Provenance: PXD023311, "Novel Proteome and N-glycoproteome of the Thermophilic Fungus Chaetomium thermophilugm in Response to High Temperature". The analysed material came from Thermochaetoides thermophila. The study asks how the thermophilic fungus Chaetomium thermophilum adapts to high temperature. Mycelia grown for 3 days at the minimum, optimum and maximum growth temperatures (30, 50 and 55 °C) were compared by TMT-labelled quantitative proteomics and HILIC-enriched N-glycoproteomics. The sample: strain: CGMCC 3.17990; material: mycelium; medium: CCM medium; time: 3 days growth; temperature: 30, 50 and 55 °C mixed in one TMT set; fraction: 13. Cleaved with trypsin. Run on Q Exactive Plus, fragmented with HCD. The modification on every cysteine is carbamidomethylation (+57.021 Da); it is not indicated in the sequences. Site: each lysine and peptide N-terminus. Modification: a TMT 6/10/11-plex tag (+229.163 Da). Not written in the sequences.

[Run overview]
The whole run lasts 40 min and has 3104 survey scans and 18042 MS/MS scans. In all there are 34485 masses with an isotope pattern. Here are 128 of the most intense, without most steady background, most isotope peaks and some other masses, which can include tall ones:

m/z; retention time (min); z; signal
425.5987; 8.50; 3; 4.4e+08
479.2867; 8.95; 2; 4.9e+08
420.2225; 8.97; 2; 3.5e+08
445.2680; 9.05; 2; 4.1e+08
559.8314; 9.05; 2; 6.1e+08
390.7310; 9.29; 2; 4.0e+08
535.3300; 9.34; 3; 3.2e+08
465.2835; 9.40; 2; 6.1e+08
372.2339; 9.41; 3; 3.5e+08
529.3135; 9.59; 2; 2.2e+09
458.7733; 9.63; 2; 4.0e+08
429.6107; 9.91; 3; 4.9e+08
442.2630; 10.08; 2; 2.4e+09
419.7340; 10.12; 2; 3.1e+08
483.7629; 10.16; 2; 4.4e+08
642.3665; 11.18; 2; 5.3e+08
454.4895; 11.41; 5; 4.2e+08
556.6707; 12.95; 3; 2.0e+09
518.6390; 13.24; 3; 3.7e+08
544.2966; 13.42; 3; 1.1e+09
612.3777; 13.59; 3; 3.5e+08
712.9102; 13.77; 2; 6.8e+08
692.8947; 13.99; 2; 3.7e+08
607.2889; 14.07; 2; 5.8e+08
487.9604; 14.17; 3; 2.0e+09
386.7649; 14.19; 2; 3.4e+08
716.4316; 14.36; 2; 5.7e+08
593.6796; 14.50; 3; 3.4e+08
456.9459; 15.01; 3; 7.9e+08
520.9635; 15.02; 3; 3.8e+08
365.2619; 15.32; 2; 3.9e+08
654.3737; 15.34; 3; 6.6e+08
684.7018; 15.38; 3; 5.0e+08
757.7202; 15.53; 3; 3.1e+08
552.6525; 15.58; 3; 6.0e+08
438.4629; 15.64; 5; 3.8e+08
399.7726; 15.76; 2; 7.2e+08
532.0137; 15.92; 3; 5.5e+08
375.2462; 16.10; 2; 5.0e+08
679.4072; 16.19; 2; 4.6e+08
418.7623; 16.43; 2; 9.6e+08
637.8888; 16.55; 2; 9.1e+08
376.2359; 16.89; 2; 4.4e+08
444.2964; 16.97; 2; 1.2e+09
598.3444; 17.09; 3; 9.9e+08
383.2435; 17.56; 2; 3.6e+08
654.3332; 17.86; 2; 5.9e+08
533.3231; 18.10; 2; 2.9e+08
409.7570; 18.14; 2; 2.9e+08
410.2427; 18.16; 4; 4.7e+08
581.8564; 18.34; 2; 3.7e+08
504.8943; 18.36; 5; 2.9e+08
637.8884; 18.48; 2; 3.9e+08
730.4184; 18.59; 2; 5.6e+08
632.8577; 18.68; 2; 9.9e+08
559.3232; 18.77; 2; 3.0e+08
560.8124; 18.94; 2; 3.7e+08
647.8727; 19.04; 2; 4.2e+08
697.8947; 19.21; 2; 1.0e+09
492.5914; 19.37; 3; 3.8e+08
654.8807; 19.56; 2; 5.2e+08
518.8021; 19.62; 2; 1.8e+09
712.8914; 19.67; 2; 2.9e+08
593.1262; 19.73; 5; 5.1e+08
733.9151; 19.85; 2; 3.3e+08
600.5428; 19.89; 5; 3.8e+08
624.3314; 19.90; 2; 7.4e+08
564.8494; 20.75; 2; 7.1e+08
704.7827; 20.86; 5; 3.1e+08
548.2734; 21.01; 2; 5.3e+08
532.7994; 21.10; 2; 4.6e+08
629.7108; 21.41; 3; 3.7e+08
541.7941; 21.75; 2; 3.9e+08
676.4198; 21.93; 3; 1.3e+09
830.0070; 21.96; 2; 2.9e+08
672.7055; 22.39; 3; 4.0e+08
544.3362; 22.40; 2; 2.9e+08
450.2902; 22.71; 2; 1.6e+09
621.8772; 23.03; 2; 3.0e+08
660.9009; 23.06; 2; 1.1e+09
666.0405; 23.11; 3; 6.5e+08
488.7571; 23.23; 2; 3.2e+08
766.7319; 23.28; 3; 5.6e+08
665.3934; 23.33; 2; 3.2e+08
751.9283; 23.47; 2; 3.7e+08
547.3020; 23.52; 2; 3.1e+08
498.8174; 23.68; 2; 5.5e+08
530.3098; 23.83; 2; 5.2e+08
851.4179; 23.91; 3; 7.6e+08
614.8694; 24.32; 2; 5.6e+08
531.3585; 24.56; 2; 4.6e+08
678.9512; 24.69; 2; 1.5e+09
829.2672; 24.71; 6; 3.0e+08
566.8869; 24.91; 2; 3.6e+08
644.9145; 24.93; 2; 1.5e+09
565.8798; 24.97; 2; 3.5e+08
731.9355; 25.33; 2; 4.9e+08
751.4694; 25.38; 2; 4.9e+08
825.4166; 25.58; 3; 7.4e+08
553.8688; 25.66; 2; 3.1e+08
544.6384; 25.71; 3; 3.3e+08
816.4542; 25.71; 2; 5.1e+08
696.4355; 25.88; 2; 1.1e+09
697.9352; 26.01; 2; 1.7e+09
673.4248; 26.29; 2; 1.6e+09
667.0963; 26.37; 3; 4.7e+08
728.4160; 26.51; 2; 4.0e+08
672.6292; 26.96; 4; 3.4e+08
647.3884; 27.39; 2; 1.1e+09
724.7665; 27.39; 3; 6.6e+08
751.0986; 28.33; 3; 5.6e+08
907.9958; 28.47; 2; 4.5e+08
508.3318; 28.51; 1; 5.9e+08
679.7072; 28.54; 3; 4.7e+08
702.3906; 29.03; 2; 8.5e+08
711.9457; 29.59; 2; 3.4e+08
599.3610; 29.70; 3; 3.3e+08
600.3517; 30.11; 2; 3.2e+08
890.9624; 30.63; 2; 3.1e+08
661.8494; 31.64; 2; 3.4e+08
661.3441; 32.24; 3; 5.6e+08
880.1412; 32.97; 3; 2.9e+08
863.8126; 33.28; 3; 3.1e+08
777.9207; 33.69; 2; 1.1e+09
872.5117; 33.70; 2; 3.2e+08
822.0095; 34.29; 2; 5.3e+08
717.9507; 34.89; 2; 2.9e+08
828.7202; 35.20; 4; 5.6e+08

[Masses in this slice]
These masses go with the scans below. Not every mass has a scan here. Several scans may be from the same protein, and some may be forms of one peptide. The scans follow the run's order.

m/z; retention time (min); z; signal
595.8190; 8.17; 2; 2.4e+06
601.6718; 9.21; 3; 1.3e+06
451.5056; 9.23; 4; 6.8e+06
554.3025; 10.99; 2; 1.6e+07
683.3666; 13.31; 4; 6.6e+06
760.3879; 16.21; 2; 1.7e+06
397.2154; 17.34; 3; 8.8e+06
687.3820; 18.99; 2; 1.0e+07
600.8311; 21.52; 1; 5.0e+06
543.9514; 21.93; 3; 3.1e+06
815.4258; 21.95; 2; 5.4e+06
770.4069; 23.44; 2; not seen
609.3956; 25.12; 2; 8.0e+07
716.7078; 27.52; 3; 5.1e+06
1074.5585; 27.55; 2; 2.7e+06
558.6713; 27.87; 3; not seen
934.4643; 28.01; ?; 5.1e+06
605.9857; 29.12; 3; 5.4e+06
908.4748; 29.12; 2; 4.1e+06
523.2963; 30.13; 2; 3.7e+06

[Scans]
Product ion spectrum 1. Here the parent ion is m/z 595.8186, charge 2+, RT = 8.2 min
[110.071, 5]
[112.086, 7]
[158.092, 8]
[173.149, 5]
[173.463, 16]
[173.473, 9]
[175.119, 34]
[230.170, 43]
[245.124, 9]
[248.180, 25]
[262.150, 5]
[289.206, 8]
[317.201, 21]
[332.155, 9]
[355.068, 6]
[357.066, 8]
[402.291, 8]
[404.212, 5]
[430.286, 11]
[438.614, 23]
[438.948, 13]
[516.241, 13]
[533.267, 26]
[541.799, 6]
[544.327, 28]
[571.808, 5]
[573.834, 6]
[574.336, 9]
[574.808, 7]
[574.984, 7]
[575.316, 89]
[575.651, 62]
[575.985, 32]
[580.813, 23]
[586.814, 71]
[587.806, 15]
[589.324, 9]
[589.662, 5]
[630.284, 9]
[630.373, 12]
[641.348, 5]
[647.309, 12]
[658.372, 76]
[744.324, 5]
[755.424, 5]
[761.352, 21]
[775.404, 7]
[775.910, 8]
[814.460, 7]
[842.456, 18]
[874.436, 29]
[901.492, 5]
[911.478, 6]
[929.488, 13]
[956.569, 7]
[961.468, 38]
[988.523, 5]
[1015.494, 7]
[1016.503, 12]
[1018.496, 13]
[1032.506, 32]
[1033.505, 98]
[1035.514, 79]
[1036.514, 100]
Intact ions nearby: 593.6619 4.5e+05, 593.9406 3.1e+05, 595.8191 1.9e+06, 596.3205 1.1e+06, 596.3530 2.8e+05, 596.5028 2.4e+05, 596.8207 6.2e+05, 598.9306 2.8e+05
Assignments: 658.37 -> b4; 586.81 -> parent-H2O^2+; 230.17 -> whole tag; 175.12 -> y1; 874.44 -> y8; 544.33 -> b3; 533.27 -> y5; 761.35 -> y7; 317.20 -> b1; 842.46 -> b6; 929.49 -> b7; 516.24 -> y5-NH3; 630.37 -> a4; 647.31 -> y6; 430.29 -> b2; 332.16 -> y3-NH3; 245.12 -> y2-NH3; 630.28 -> y6-NH3; 158.09 -> y1-NH3; 402.29 -> a2; 289.21 -> a1; 112.09 -> immonium R-NH3; 814.46 -> a6; 911.48 -> b7-H2O; 901.49 -> a7; 641.35 -> b4-NH3; 744.32 -> y7-NH3; 262.15 -> y2; 755.42 -> b5
Putative peptide: SLNNPSSSR, 99%

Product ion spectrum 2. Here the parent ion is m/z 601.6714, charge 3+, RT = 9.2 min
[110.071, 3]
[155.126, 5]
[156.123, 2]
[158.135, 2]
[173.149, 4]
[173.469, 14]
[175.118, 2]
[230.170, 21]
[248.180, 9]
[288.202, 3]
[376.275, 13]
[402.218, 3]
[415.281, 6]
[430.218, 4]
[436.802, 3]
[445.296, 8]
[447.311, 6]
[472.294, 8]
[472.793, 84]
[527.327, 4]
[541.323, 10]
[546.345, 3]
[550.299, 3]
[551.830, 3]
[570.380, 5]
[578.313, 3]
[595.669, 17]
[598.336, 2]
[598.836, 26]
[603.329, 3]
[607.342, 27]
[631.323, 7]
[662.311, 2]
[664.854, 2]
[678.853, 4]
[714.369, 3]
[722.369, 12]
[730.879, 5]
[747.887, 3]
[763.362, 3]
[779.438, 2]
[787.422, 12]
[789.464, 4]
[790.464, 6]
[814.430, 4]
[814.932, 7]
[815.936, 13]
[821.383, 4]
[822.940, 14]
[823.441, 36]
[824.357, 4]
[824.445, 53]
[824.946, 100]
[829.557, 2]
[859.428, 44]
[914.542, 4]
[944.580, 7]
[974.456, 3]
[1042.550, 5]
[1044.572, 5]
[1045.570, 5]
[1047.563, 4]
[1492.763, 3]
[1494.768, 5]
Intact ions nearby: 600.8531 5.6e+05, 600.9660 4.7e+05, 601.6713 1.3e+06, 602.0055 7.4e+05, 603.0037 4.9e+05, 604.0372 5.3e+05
Assignments: 472.79 -> b4^2+; 859.43 -> y5; 607.34 -> y3; 598.84 -> b6^2+; 230.17 -> whole tag; 595.67 -> parent-H2O^3+; 376.28 -> y1; 722.37 -> y4; 541.32 -> b5^2+; 944.58 -> b4; 415.28 -> b3^2+; 447.31 -> y2; 730.88 -> y8^2+; 430.22 -> y5^2+; 678.85 -> b7^2+; 974.46 -> y6; 110.07 -> immonium H; 714.37 -> b8^2+; 829.56 -> b3
Putative peptide: LKEDHDCAK, 98%

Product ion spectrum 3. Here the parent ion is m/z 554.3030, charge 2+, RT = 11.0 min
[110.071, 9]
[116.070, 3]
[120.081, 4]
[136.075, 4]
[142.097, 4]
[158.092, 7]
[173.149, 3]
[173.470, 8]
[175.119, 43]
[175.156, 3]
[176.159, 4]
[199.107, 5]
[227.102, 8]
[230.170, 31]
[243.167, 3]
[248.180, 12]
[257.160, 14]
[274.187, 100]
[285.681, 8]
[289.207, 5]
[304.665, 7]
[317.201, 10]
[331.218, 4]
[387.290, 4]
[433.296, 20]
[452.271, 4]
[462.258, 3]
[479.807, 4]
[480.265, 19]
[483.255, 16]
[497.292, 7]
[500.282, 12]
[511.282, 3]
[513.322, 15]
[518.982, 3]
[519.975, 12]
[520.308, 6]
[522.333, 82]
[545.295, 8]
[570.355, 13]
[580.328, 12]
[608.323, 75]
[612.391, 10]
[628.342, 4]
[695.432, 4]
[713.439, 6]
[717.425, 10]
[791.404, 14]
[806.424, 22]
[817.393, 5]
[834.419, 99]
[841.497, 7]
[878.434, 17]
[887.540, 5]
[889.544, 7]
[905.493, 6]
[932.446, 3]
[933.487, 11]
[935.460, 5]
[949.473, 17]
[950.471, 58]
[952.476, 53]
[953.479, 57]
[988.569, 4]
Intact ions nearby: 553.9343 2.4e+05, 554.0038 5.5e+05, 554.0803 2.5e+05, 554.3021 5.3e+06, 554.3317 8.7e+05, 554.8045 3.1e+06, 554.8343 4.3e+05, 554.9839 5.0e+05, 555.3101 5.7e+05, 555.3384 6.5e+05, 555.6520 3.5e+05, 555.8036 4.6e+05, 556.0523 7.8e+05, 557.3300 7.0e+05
Assignments: 274.19 -> y2; 834.42 -> b5; 608.32 -> b3; 175.12 -> y1; 230.17 -> whole tag; 806.42 -> a5; 480.27 -> b2; 483.26 -> y4-NH3; 257.16 -> y2-NH3; 791.40 -> y6; 500.28 -> y4; 580.33 -> a3; 933.49 -> b6; 317.20 -> b1; 545.30 -> parent-H2O^2+; 227.10 -> int(PE); 158.09 -> y1-NH3; 905.49 -> a6; 199.11 -> int(PE-CO); 289.21 -> a1; 817.39 -> b5-NH3; 136.08 -> immonium Y; 452.27 -> a2; 628.34 -> y5; 462.26 -> b2-H2O
Putative peptide: SYQPEVR, 99%

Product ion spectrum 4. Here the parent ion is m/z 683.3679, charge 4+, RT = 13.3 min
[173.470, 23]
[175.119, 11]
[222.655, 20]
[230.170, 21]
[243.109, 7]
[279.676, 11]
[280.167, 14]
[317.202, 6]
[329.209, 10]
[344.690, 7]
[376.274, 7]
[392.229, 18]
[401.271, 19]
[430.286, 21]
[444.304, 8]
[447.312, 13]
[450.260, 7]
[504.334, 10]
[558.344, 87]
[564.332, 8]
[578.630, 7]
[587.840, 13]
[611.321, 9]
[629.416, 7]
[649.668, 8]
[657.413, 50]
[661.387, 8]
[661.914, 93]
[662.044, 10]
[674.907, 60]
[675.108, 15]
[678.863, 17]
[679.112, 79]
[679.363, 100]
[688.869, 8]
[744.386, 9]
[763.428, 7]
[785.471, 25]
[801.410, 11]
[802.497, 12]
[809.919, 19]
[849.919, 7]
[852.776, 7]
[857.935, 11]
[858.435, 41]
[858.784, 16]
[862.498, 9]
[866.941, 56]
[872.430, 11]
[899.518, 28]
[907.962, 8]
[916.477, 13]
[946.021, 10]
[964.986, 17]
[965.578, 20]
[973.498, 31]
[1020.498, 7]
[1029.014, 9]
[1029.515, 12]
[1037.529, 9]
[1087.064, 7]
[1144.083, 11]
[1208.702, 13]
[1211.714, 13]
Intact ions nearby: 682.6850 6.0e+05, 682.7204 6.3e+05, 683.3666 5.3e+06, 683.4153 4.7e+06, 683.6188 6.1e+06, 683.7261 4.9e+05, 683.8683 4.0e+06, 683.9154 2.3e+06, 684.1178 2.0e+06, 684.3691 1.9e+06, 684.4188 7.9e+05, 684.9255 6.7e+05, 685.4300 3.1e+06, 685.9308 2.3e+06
Assignments: 679.36 -> parent-NH3^4+ 13C; 558.34 -> b3; 679.11 -> parent-NH3^4+; 866.94 -> y12^2+; 657.41 -> b4; 858.44 -> y12-NH3^2+; 973.50 -> y14^2+; 899.52 -> b6; 785.47 -> b5; 430.29 -> b2; 230.17 -> whole tag; 222.66 -> y3^2+; 809.92 -> y11^2+; 392.23 -> y7^3+; 964.99 -> y14-NH3^2+; 678.86 -> parent-H2O^4+; 280.17 -> y4^2+; 916.48 -> y13^2+; 587.84 -> y7^2+; 1029.52 -> y15-NH3^2+ 13C; 175.12 -> y1; 857.94 -> y12-H2O^2+; 801.41 -> y11-NH3^2+; 1144.08 -> b16^2+; 1029.01 -> y15-NH3^2+; 611.32 -> y13^3+; 1037.53 -> y15^2+; 744.39 -> y10-NH3^2+; 688.87 -> y9^2+; 907.96 -> y13-NH3^2+; 444.30 -> y3; 1087.06 -> y16^2+; 629.42 -> a4; 243.11 -> int(QN); 344.69 -> y5^2+; 317.20 -> b1
Putative peptide: SLQVQNVNNQSDKEEDRLR, 99%

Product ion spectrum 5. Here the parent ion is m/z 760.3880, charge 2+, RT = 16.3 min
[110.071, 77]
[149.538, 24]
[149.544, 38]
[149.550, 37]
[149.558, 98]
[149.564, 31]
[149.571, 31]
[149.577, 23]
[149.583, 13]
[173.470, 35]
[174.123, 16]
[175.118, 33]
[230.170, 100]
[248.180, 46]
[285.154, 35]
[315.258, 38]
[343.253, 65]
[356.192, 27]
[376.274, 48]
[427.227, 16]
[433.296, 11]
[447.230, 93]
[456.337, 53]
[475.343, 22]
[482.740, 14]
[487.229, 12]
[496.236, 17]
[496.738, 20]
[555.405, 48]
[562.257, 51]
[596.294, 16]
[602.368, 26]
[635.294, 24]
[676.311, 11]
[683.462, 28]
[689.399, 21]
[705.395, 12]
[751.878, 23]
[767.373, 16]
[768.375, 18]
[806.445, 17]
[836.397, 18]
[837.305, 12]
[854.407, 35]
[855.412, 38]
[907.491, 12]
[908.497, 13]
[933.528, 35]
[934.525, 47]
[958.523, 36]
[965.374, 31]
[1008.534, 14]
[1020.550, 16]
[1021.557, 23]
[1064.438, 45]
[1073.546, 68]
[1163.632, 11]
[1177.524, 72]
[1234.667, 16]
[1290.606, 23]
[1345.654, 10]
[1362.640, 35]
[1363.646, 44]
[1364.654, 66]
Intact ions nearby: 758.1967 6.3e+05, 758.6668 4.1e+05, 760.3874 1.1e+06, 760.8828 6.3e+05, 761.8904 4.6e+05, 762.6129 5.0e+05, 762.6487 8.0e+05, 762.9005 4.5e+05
Assignments: 230.17 -> whole tag; 447.23 -> y4; 1177.52 -> y10; 1073.55 -> b7; 343.25 -> b1; 456.34 -> b2; 562.26 -> y5; 555.41 -> b3; 1064.44 -> y9; 315.26 -> a1; 958.52 -> b6; 175.12 -> y1; 965.37 -> y8; 683.46 -> b4; 751.88 -> parent-NH3^2+; 837.31 -> y7; 1345.65 -> b10
Putative peptide: ILVQCDDGSQR, 99%

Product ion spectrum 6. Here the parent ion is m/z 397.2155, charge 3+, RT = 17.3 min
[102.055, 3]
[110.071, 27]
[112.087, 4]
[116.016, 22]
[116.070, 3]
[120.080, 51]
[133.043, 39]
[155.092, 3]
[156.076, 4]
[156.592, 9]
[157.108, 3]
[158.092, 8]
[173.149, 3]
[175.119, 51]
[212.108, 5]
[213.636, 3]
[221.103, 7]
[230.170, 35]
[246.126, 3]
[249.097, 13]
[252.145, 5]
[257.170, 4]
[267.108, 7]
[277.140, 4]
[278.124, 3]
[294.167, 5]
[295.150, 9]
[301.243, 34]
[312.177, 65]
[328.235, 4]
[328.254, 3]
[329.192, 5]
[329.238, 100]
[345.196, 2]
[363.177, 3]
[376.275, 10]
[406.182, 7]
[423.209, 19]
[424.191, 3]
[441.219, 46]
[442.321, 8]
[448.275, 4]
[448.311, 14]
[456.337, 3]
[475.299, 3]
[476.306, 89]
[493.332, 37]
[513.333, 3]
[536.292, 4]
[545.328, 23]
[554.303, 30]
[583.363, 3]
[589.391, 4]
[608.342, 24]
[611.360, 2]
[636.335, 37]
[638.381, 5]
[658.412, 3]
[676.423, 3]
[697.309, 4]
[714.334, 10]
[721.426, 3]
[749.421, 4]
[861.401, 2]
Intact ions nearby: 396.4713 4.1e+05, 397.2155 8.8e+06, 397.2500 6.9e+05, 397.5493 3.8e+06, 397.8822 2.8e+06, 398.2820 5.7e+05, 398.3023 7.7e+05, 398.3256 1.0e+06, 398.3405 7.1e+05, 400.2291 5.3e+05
Assignments: 329.24 -> b1; 476.31 -> b2; 312.18 -> y2; 120.08 -> immonium F; 175.12 -> y1; 441.22 -> y3; 133.04 -> immonium C(cam); 636.34 -> b3; 230.17 -> whole tag; 301.24 -> a1; 554.30 -> y4; 110.07 -> immonium H; 608.34 -> a3; 423.21 -> y3-H2O; 448.31 -> a2; 249.10 -> int(EH-H2O); 714.33 -> y5; 295.15 -> y2-NH3; 156.59 -> y2^2+; 158.09 -> y1-NH3; 267.11 -> int(EH); 212.11 -> y3-H2O^2+; 294.17 -> y2-H2O; 112.09 -> immonium R-NH3; 697.31 -> y5-NH3; 536.29 -> y4-H2O; 749.42 -> b4; 721.43 -> a4; 157.11 -> y1-H2O; 102.06 -> immonium E; 424.19 -> y3-NH3; 861.40 -> y6
Putative peptide: VFCLEHR, 85%; else VFCIEHR, 10%

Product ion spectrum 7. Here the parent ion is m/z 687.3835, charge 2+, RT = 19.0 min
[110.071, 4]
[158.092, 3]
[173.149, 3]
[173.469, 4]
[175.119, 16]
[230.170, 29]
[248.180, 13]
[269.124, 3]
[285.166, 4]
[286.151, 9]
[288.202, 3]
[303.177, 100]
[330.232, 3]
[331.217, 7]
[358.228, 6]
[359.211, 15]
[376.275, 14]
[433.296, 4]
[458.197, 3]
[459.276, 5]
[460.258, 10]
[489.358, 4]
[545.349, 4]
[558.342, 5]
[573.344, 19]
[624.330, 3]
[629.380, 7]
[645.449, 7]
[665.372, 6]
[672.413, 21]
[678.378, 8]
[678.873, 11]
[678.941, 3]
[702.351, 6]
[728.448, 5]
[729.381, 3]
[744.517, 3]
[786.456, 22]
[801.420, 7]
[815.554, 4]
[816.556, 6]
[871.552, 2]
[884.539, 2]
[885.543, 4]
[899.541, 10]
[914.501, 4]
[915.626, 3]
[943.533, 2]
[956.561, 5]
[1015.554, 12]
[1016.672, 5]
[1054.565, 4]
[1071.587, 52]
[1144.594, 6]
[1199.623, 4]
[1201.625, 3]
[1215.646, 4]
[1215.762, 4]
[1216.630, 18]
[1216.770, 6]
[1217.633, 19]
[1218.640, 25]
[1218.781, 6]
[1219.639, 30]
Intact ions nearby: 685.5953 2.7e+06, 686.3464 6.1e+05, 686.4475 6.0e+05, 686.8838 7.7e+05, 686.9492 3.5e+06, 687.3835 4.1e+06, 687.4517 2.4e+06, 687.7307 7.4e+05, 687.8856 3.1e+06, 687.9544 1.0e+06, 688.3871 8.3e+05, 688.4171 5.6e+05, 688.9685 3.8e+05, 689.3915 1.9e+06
Assignments: 303.18 -> y2; 1071.59 -> b8; 230.17 -> whole tag; 786.46 -> b5; 672.41 -> b4; 573.34 -> b3; 175.12 -> y1; 359.21 -> b1; 1015.55 -> y9; 678.87 -> parent-NH3^2+; 460.26 -> b2; 899.54 -> b6; 286.15 -> y2-NH3; 678.38 -> parent-H2O^2+; 331.22 -> a1; 801.42 -> y7; 702.35 -> y6; 956.56 -> b7; 914.50 -> y8; 285.17 -> y2-H2O; 1054.57 -> b8-NH3; 545.35 -> a3; 158.09 -> y1-NH3; 458.20 -> y4-NH3
Putative peptide: ETLVNLGDQR, 99%

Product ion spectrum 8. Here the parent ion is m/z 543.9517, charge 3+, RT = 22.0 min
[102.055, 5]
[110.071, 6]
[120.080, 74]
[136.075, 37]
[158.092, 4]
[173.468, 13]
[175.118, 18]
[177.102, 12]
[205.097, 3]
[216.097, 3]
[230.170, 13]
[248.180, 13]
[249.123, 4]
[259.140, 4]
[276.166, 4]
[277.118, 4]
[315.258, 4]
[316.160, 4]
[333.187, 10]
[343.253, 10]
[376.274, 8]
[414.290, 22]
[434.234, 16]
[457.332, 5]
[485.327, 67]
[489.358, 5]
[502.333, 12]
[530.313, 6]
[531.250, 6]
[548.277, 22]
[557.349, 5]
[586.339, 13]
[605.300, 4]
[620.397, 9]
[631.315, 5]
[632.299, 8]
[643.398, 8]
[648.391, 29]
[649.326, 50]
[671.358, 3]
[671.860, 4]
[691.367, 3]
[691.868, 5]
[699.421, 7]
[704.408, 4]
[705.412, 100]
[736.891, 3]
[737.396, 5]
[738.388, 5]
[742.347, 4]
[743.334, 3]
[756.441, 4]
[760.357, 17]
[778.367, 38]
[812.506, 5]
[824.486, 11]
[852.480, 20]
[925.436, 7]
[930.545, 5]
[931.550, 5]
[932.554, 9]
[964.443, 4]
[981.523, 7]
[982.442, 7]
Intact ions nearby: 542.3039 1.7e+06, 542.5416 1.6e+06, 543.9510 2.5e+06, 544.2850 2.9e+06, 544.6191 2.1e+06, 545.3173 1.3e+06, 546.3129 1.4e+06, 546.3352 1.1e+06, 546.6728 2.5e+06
Assignments: 705.41 -> b5; 120.08 -> immonium F; 485.33 -> b3; 649.33 -> y6; 778.37 -> y7; 136.08 -> immonium Y; 648.39 -> b4; 548.28 -> y5; 414.29 -> b2; 852.48 -> b6; 175.12 -> y1; 760.36 -> y7-H2O; 434.23 -> y4; 230.17 -> whole tag; 177.10 -> int(GF-CO); 824.49 -> a6; 333.19 -> y3; 343.25 -> b1; 620.40 -> a4; 632.30 -> y6-NH3; 981.52 -> b7; 925.44 -> y8; 531.25 -> y5-NH3; 102.06 -> immonium E; 457.33 -> a3; 631.32 -> y6-H2O; 249.12 -> int(FE-CO); 259.14 -> y2-NH3; 316.16 -> y3-NH3; 277.12 -> int(FE); 315.26 -> a1; 964.44 -> y9-H2O; 276.17 -> y2; 158.09 -> y1-NH3; 216.10 -> int(TN); 205.10 -> int(GF)
Putative peptide: LAAYGFETNTGTR, 99%

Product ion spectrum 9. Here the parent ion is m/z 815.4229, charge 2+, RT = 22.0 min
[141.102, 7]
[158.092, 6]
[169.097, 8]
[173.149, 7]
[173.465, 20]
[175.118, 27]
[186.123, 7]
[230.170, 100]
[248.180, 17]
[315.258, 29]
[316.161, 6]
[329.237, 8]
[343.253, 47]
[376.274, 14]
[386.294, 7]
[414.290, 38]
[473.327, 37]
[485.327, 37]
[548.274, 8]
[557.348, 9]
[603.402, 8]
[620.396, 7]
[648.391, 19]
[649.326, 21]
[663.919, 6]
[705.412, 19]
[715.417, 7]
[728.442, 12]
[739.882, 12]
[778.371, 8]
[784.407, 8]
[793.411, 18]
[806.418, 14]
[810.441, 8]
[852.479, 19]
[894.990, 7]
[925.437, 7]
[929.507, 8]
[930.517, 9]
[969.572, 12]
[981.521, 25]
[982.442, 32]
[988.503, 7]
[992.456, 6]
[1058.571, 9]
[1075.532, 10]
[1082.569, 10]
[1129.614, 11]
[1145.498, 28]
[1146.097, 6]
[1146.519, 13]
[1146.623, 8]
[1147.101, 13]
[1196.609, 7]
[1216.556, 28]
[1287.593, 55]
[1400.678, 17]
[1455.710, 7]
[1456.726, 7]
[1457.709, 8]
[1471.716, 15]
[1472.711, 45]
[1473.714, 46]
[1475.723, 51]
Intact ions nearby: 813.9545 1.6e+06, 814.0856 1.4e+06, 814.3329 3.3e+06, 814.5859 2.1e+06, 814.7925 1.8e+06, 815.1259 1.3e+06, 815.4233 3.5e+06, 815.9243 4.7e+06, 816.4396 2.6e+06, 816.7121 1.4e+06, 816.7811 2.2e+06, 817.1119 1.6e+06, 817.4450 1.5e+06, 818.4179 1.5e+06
Same neutral mass as scan 8, in a different charge state and at about the same time. The peaks in common include that scan's b5, b6, b7, y1, y5, y6, y7 and y8.
Assignments: 230.17 -> whole tag; 1287.59 -> y12; 343.25 -> b1; 414.29 -> b2; 485.33 -> b3; 315.26 -> a1; 1216.56 -> y11; 175.12 -> y1; 981.52 -> b7; 649.33 -> y6; 648.39 -> b4; 705.41 -> b5; 852.48 -> b6; 806.42 -> parent-H2O^2+; 1082.57 -> b8; 778.37 -> y7; 548.27 -> y5; 925.44 -> y8; 386.29 -> a2; 1196.61 -> b9; 620.40 -> a4; 316.16 -> y3-NH3; 158.09 -> y1-NH3
Putative peptide: LAAYGFETNTGTR, 99%

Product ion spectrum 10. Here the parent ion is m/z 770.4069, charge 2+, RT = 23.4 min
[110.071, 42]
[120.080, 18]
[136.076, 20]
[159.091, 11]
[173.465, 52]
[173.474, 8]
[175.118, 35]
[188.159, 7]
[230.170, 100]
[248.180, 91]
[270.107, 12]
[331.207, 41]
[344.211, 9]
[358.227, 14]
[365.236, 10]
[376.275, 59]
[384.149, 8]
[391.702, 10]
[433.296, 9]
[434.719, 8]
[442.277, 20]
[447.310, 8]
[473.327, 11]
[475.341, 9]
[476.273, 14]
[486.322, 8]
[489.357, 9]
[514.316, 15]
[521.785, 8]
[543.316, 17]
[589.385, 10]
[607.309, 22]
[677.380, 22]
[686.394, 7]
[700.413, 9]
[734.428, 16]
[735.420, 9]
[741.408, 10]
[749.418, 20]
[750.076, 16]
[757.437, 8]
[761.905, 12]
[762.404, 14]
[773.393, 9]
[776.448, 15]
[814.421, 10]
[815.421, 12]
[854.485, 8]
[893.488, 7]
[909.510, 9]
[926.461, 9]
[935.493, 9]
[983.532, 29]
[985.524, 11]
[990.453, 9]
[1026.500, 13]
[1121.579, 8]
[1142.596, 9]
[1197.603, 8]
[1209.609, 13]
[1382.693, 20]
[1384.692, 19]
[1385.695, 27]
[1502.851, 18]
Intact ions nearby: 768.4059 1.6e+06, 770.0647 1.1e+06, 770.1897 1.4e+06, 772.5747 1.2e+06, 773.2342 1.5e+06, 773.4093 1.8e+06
Assignments: 230.17 -> whole tag; 331.21 -> y3; 175.12 -> y1; 677.38 -> b4; 136.08 -> immonium Y; 120.08 -> immonium F; 776.45 -> b5; 514.32 -> b3; 1026.50 -> y10; 1209.61 -> b10; 344.21 -> b1; 1121.58 -> y11-H2O; 486.32 -> a3
Putative peptide: NGIYVFGGGDGVR, 99%

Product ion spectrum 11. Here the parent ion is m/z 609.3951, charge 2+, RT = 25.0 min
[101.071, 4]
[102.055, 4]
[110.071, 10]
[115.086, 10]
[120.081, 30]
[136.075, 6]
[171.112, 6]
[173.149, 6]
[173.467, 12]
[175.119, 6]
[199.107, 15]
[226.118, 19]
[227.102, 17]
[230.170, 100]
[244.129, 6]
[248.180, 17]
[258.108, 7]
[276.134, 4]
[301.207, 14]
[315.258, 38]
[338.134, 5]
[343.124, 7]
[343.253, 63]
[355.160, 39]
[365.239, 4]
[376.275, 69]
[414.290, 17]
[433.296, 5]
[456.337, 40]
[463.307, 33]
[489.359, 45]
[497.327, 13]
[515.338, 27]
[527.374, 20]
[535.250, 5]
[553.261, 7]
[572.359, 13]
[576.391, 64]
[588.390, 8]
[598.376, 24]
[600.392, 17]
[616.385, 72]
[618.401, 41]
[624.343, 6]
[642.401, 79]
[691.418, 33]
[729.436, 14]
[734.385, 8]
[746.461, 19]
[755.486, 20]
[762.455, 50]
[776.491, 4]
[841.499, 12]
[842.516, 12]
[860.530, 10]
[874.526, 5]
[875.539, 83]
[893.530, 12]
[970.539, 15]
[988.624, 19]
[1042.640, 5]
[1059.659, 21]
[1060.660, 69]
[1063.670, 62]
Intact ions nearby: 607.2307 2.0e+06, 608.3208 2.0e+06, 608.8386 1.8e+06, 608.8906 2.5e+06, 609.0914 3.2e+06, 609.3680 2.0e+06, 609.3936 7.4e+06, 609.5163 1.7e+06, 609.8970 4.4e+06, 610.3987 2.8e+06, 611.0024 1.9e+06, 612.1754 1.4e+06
Assignments: 230.17 -> whole tag; 875.54 -> y6; 642.40 -> b4; 376.28 -> y1; 576.39 -> y3; 343.25 -> b1; 762.46 -> y5; 456.34 -> b2; 315.26 -> a1; 691.42 -> y4; 463.31 -> y2; 527.37 -> b3; 755.49 -> b5; 600.39 -> parent-H2O^2+; 842.52 -> b6
Putative peptide: ILADLSK, 55%; else ILADISK, 40%

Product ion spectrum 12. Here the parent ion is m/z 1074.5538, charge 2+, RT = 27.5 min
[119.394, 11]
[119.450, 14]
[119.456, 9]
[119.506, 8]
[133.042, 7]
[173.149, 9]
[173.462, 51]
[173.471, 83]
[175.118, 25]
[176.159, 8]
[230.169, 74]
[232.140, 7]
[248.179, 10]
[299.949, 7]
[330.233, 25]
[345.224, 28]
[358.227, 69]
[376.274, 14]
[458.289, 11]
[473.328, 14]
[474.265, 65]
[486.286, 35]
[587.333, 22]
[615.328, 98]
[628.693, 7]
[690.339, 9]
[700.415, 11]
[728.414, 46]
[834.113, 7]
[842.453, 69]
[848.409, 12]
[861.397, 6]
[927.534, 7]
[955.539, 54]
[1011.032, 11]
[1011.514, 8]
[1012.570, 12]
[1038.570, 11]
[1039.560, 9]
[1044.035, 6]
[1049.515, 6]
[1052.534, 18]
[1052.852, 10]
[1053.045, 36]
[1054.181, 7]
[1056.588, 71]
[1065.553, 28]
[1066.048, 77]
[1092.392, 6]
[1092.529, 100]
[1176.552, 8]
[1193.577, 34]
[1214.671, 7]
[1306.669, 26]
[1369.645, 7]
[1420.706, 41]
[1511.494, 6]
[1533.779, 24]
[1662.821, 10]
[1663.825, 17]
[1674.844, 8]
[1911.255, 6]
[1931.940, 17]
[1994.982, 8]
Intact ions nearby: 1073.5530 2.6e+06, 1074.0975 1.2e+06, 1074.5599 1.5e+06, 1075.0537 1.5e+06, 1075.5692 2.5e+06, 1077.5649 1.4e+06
Assignments: 1092.53 -> y10; 615.33 -> b3; 1066.05 -> parent-NH3^2+; 230.17 -> whole tag; 1056.59 -> b7; 842.45 -> b5; 358.23 -> b1; 474.27 -> y4; 955.54 -> b6; 728.41 -> b4; 1420.71 -> y13; 486.29 -> b2; 1193.58 -> y11; 1065.55 -> parent-H2O^2+; 345.22 -> y3; 1306.67 -> y12; 175.12 -> y1; 330.23 -> a1; 1533.78 -> y14; 587.33 -> a3; 1663.83 -> y15 13C; 848.41 -> y8; 700.42 -> a4; 458.29 -> a2; 1038.57 -> b7-H2O; 1662.82 -> y15; 690.34 -> y6; 1039.56 -> b7-NH3; 1674.84 -> b13; 1176.55 -> y11-NH3; 232.14 -> y2
Putative peptide: QQEINLTPFSATDELGR, 99%

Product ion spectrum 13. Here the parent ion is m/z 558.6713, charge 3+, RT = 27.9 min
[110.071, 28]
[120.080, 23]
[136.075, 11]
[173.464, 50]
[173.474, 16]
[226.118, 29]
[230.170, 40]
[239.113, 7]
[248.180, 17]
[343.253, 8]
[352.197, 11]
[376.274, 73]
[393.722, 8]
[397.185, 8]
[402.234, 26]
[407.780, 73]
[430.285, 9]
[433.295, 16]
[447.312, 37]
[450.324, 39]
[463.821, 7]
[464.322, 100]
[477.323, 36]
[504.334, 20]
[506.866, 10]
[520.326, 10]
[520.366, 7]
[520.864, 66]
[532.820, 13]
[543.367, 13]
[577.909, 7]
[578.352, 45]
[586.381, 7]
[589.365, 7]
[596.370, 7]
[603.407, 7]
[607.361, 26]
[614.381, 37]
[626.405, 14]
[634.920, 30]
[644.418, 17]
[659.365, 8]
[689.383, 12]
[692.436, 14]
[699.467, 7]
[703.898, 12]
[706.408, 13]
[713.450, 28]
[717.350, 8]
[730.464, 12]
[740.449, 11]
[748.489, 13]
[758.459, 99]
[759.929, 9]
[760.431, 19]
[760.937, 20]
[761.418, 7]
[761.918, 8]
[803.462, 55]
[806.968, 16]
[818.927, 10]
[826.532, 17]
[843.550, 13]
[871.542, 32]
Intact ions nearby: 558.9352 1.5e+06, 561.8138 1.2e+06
Assignments: 758.46 -> b5; 376.27 -> y1; 803.46 -> y5; 578.35 -> y3; 230.17 -> whole tag; 447.31 -> y2; 871.54 -> b6; 402.23 -> y5^2+; 644.42 -> b4; 626.41 -> b4-H2O; 843.55 -> a6; 543.37 -> b3; 706.41 -> y4; 730.46 -> a5; 689.38 -> y4-NH3; 740.45 -> b5-H2O; 430.29 -> b2; 393.72 -> y5-NH3^2+; 343.25 -> b1
Putative peptide: LSLTNIPQMAK, 99%

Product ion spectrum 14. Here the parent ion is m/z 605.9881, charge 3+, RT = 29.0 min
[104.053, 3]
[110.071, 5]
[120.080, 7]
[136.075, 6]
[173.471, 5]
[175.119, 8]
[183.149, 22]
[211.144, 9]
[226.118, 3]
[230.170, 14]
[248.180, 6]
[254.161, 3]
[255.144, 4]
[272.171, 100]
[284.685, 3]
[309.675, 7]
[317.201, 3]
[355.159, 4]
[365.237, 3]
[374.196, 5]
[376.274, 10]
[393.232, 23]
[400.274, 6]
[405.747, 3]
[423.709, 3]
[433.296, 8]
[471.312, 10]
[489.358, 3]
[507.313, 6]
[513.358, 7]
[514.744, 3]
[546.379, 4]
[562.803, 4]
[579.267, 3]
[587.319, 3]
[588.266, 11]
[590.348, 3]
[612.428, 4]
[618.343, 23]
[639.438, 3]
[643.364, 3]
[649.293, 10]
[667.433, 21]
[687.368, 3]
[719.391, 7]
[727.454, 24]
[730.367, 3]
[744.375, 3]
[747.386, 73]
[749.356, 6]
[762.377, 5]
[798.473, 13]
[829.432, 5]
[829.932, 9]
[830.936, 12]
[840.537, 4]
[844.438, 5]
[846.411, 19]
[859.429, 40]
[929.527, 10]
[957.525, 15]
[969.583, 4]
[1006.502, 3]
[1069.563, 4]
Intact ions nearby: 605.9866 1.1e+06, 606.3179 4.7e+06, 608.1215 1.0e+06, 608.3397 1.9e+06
Assignments: 272.17 -> y2; 747.39 -> b4; 859.43 -> y7; 618.34 -> b3; 393.23 -> b1; 183.15 -> int(PL-CO); 957.53 -> b6; 230.17 -> whole tag; 588.27 -> int(PIFDD); 649.29 -> y5; 929.53 -> a6; 211.14 -> int(PL); 175.12 -> y1; 120.08 -> immonium F; 719.39 -> a4; 136.08 -> immonium Y; 762.38 -> y6; 844.44 -> b5; 1069.56 -> y9; 255.14 -> y2-NH3; 355.16 -> int(PQE); 365.24 -> a1; 254.16 -> y2-H2O; 226.12 -> int(PQ); 590.35 -> a3
Putative peptide: YPQEPLPIFDDPR, 99%
Likely also present: AVLVDLEPGTMDAVR (3+), giving 400.27 -> b2; 513.36 -> b3; 612.43 -> b4; 727.45 -> b5; 749.36 -> y7; 840.54 -> b6; 846.41 -> y8; 969.58 -> b7

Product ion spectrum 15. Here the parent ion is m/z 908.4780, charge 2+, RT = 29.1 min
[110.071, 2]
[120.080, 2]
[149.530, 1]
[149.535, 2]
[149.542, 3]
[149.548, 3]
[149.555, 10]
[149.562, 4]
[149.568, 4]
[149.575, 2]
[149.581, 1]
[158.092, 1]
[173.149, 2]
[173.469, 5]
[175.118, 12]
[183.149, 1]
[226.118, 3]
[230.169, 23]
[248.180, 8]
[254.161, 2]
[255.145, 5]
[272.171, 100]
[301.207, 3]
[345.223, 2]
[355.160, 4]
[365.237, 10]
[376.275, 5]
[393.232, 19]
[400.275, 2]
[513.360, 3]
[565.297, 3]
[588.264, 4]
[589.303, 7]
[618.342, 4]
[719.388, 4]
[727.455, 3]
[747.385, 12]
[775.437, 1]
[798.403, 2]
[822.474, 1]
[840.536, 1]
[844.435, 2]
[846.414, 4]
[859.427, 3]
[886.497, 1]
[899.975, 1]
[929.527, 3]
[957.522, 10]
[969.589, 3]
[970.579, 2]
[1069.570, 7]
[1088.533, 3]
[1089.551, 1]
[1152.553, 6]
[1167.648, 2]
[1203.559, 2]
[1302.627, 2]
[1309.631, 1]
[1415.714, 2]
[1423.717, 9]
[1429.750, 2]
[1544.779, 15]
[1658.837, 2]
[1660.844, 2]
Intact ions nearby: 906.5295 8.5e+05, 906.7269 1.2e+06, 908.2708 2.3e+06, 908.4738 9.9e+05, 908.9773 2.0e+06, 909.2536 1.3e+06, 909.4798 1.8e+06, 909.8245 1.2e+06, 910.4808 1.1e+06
Same neutral mass as scan 14, in a different charge state and at about the same time. The peaks in common include scan 14's b3, b4, b5, b6, y1, y2, y7 and y9.
Assignments: 272.17 -> y2; 230.17 -> whole tag; 393.23 -> b1; 1544.78 -> b11; 175.12 -> y1; 747.39 -> b4; 365.24 -> a1; 957.52 -> b6; 1423.72 -> y12; 1069.57 -> y9; 255.15 -> y2-NH3; 588.26 -> int(PIFDD); 719.39 -> a4; 355.16 -> int(PQE); 618.34 -> b3; 226.12 -> int(PQ); 929.53 -> a6; 565.30 -> int(PQEPL); 859.43 -> y7; 120.08 -> immonium F; 1167.65 -> b8; 254.16 -> y2-H2O; 844.44 -> b5; 1429.75 -> b10; 158.09 -> y1-NH3; 1309.63 -> y11-NH3
Putative peptide: YPQEPLPIFDDPR, 99%

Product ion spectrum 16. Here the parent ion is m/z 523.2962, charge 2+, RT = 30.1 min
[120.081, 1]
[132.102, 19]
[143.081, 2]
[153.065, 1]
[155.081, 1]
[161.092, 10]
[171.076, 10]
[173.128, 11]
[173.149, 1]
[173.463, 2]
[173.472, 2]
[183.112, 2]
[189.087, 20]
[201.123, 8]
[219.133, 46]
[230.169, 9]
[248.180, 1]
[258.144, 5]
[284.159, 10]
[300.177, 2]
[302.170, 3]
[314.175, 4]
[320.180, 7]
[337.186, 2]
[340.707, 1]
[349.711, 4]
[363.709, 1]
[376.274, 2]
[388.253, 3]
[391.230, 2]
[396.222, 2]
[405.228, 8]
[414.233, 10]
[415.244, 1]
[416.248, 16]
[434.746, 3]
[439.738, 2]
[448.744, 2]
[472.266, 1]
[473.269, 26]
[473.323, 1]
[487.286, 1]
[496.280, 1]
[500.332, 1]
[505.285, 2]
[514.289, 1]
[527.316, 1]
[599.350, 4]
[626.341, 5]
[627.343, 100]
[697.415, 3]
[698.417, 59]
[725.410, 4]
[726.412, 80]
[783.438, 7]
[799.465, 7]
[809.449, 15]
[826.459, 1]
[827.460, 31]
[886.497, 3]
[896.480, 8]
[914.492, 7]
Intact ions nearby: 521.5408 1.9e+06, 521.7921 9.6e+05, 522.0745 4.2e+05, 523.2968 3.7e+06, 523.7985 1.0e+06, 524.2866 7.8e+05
Assignments: 627.34 -> b4; 726.41 -> b5; 698.42 -> a5; 219.13 -> y2; 827.46 -> b6; 473.27 -> b2; 189.09 -> int(TS); 132.10 -> y1; 416.25 -> b1; 809.45 -> b6-H2O; 161.09 -> int(TS-CO); 171.08 -> int(TS-H2O); 230.17 -> whole tag; 896.48 -> b7-H2O; 201.12 -> y2-H2O; 914.49 -> b7; 799.47 -> a6; 320.18 -> y3; 258.14 -> int(GVT); 599.35 -> a4; 388.25 -> a1; 302.17 -> y3-H2O; 886.50 -> a7; 514.29 -> parent-H2O^2+; 155.08 -> int(GP)
Putative peptide: WGPGVTSL, 99%

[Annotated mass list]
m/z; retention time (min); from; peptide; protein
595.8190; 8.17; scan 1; SLNNPSSSR; Uncharacterized protein (G0SCR8)
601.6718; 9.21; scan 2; LKEDHDCAK; Zinc finger domain-containing protein (G0S7M0)
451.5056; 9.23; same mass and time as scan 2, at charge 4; LKEDHDCAK; Zinc finger domain-containing protein (G0S7M0)
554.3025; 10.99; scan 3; SYQPEVR; General negative regulator of transcription subunit (G0S9K1)
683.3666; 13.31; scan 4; SLQVQNVNNQSDKEEDRLR; Zinc finger domain-containing protein (G0S7M0)
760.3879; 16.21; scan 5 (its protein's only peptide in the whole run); ILVQCDDGSQR; Putative myosin type-2 heavy chain protein (G0S1V2) (rests on one peptide)
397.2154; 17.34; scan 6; VFCLEHR; Zinc finger domain-containing protein (G0S7M0)
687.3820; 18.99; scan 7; ETLVNLGDQR; THO complex subunit 2 (G0S891)
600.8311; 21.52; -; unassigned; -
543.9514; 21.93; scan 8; LAAYGFETNTGTR; Trafficking protein particle complex subunit 2-like protein (G0S9B0)
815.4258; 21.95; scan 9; LAAYGFETNTGTR; Trafficking protein particle complex subunit 2-like protein (G0S9B0)
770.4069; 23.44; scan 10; NGIYVFGGGDGVR; Uncharacterized protein (G0SCR8)
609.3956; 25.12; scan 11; ILADLSK (I or L uncertain); THO complex subunit 2 (G0S891)
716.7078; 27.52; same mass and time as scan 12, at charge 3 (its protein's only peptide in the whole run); QQEINLTPFSATDELGR; Velvet domain-containing protein (G0SBI3) (rests on one peptide)
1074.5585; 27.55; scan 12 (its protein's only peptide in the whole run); QQEINLTPFSATDELGR; Velvet domain-containing protein (G0SBI3) (rests on one peptide)
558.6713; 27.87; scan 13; LSLTNIPQMAK; THO complex subunit 2 (G0S891)
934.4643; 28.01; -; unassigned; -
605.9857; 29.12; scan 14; YPQEPLPIFDDPR; General negative regulator of transcription subunit (G0S9K1)
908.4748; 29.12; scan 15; YPQEPLPIFDDPR; General negative regulator of transcription subunit (G0S9K1)
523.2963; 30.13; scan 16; WGPGVTSL; Trafficking protein particle complex subunit 2-like protein (G0S9B0)

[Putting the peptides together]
- Scans 1 and 10: 2 peptides of Uncharacterized protein (CTHT_0058190, G0SCR8, Chaetomium thermophilum). These scans cover residues 122-130 and 393-405 of its 598 residues.
- Scans 2, 4 and 6: 3 peptides of Zinc finger domain-containing protein (CTHT_0036810, G0S7M0, Chaetomium thermophilum). These scans cover residues 55-61, 135-143 and 258-276 of its 317 residues.
- Scans 3, 14 and 15: 2 peptides of General negative regulator of transcription subunit (CTHT_0046170, G0S9K1, Chaetomium thermophilum). These scans cover residues 509-515 and 522-534 of its 694 residues.
- Scans 7, 11 and 13: 3 peptides of THO complex subunit 2 (CTHT_0037990, G0S891, Chaetomium thermophilum). These scans cover residues 858-868, 1016-1025 and 1390-1396 of its 2651 residues.
- Scans 8, 9 and 16: 2 peptides of Trafficking protein particle complex subunit 2-like protein (CTHT_0045180, G0S9B0, Chaetomium thermophilum). These scans cover residues 84-96 and 186-193 of its 193 residues.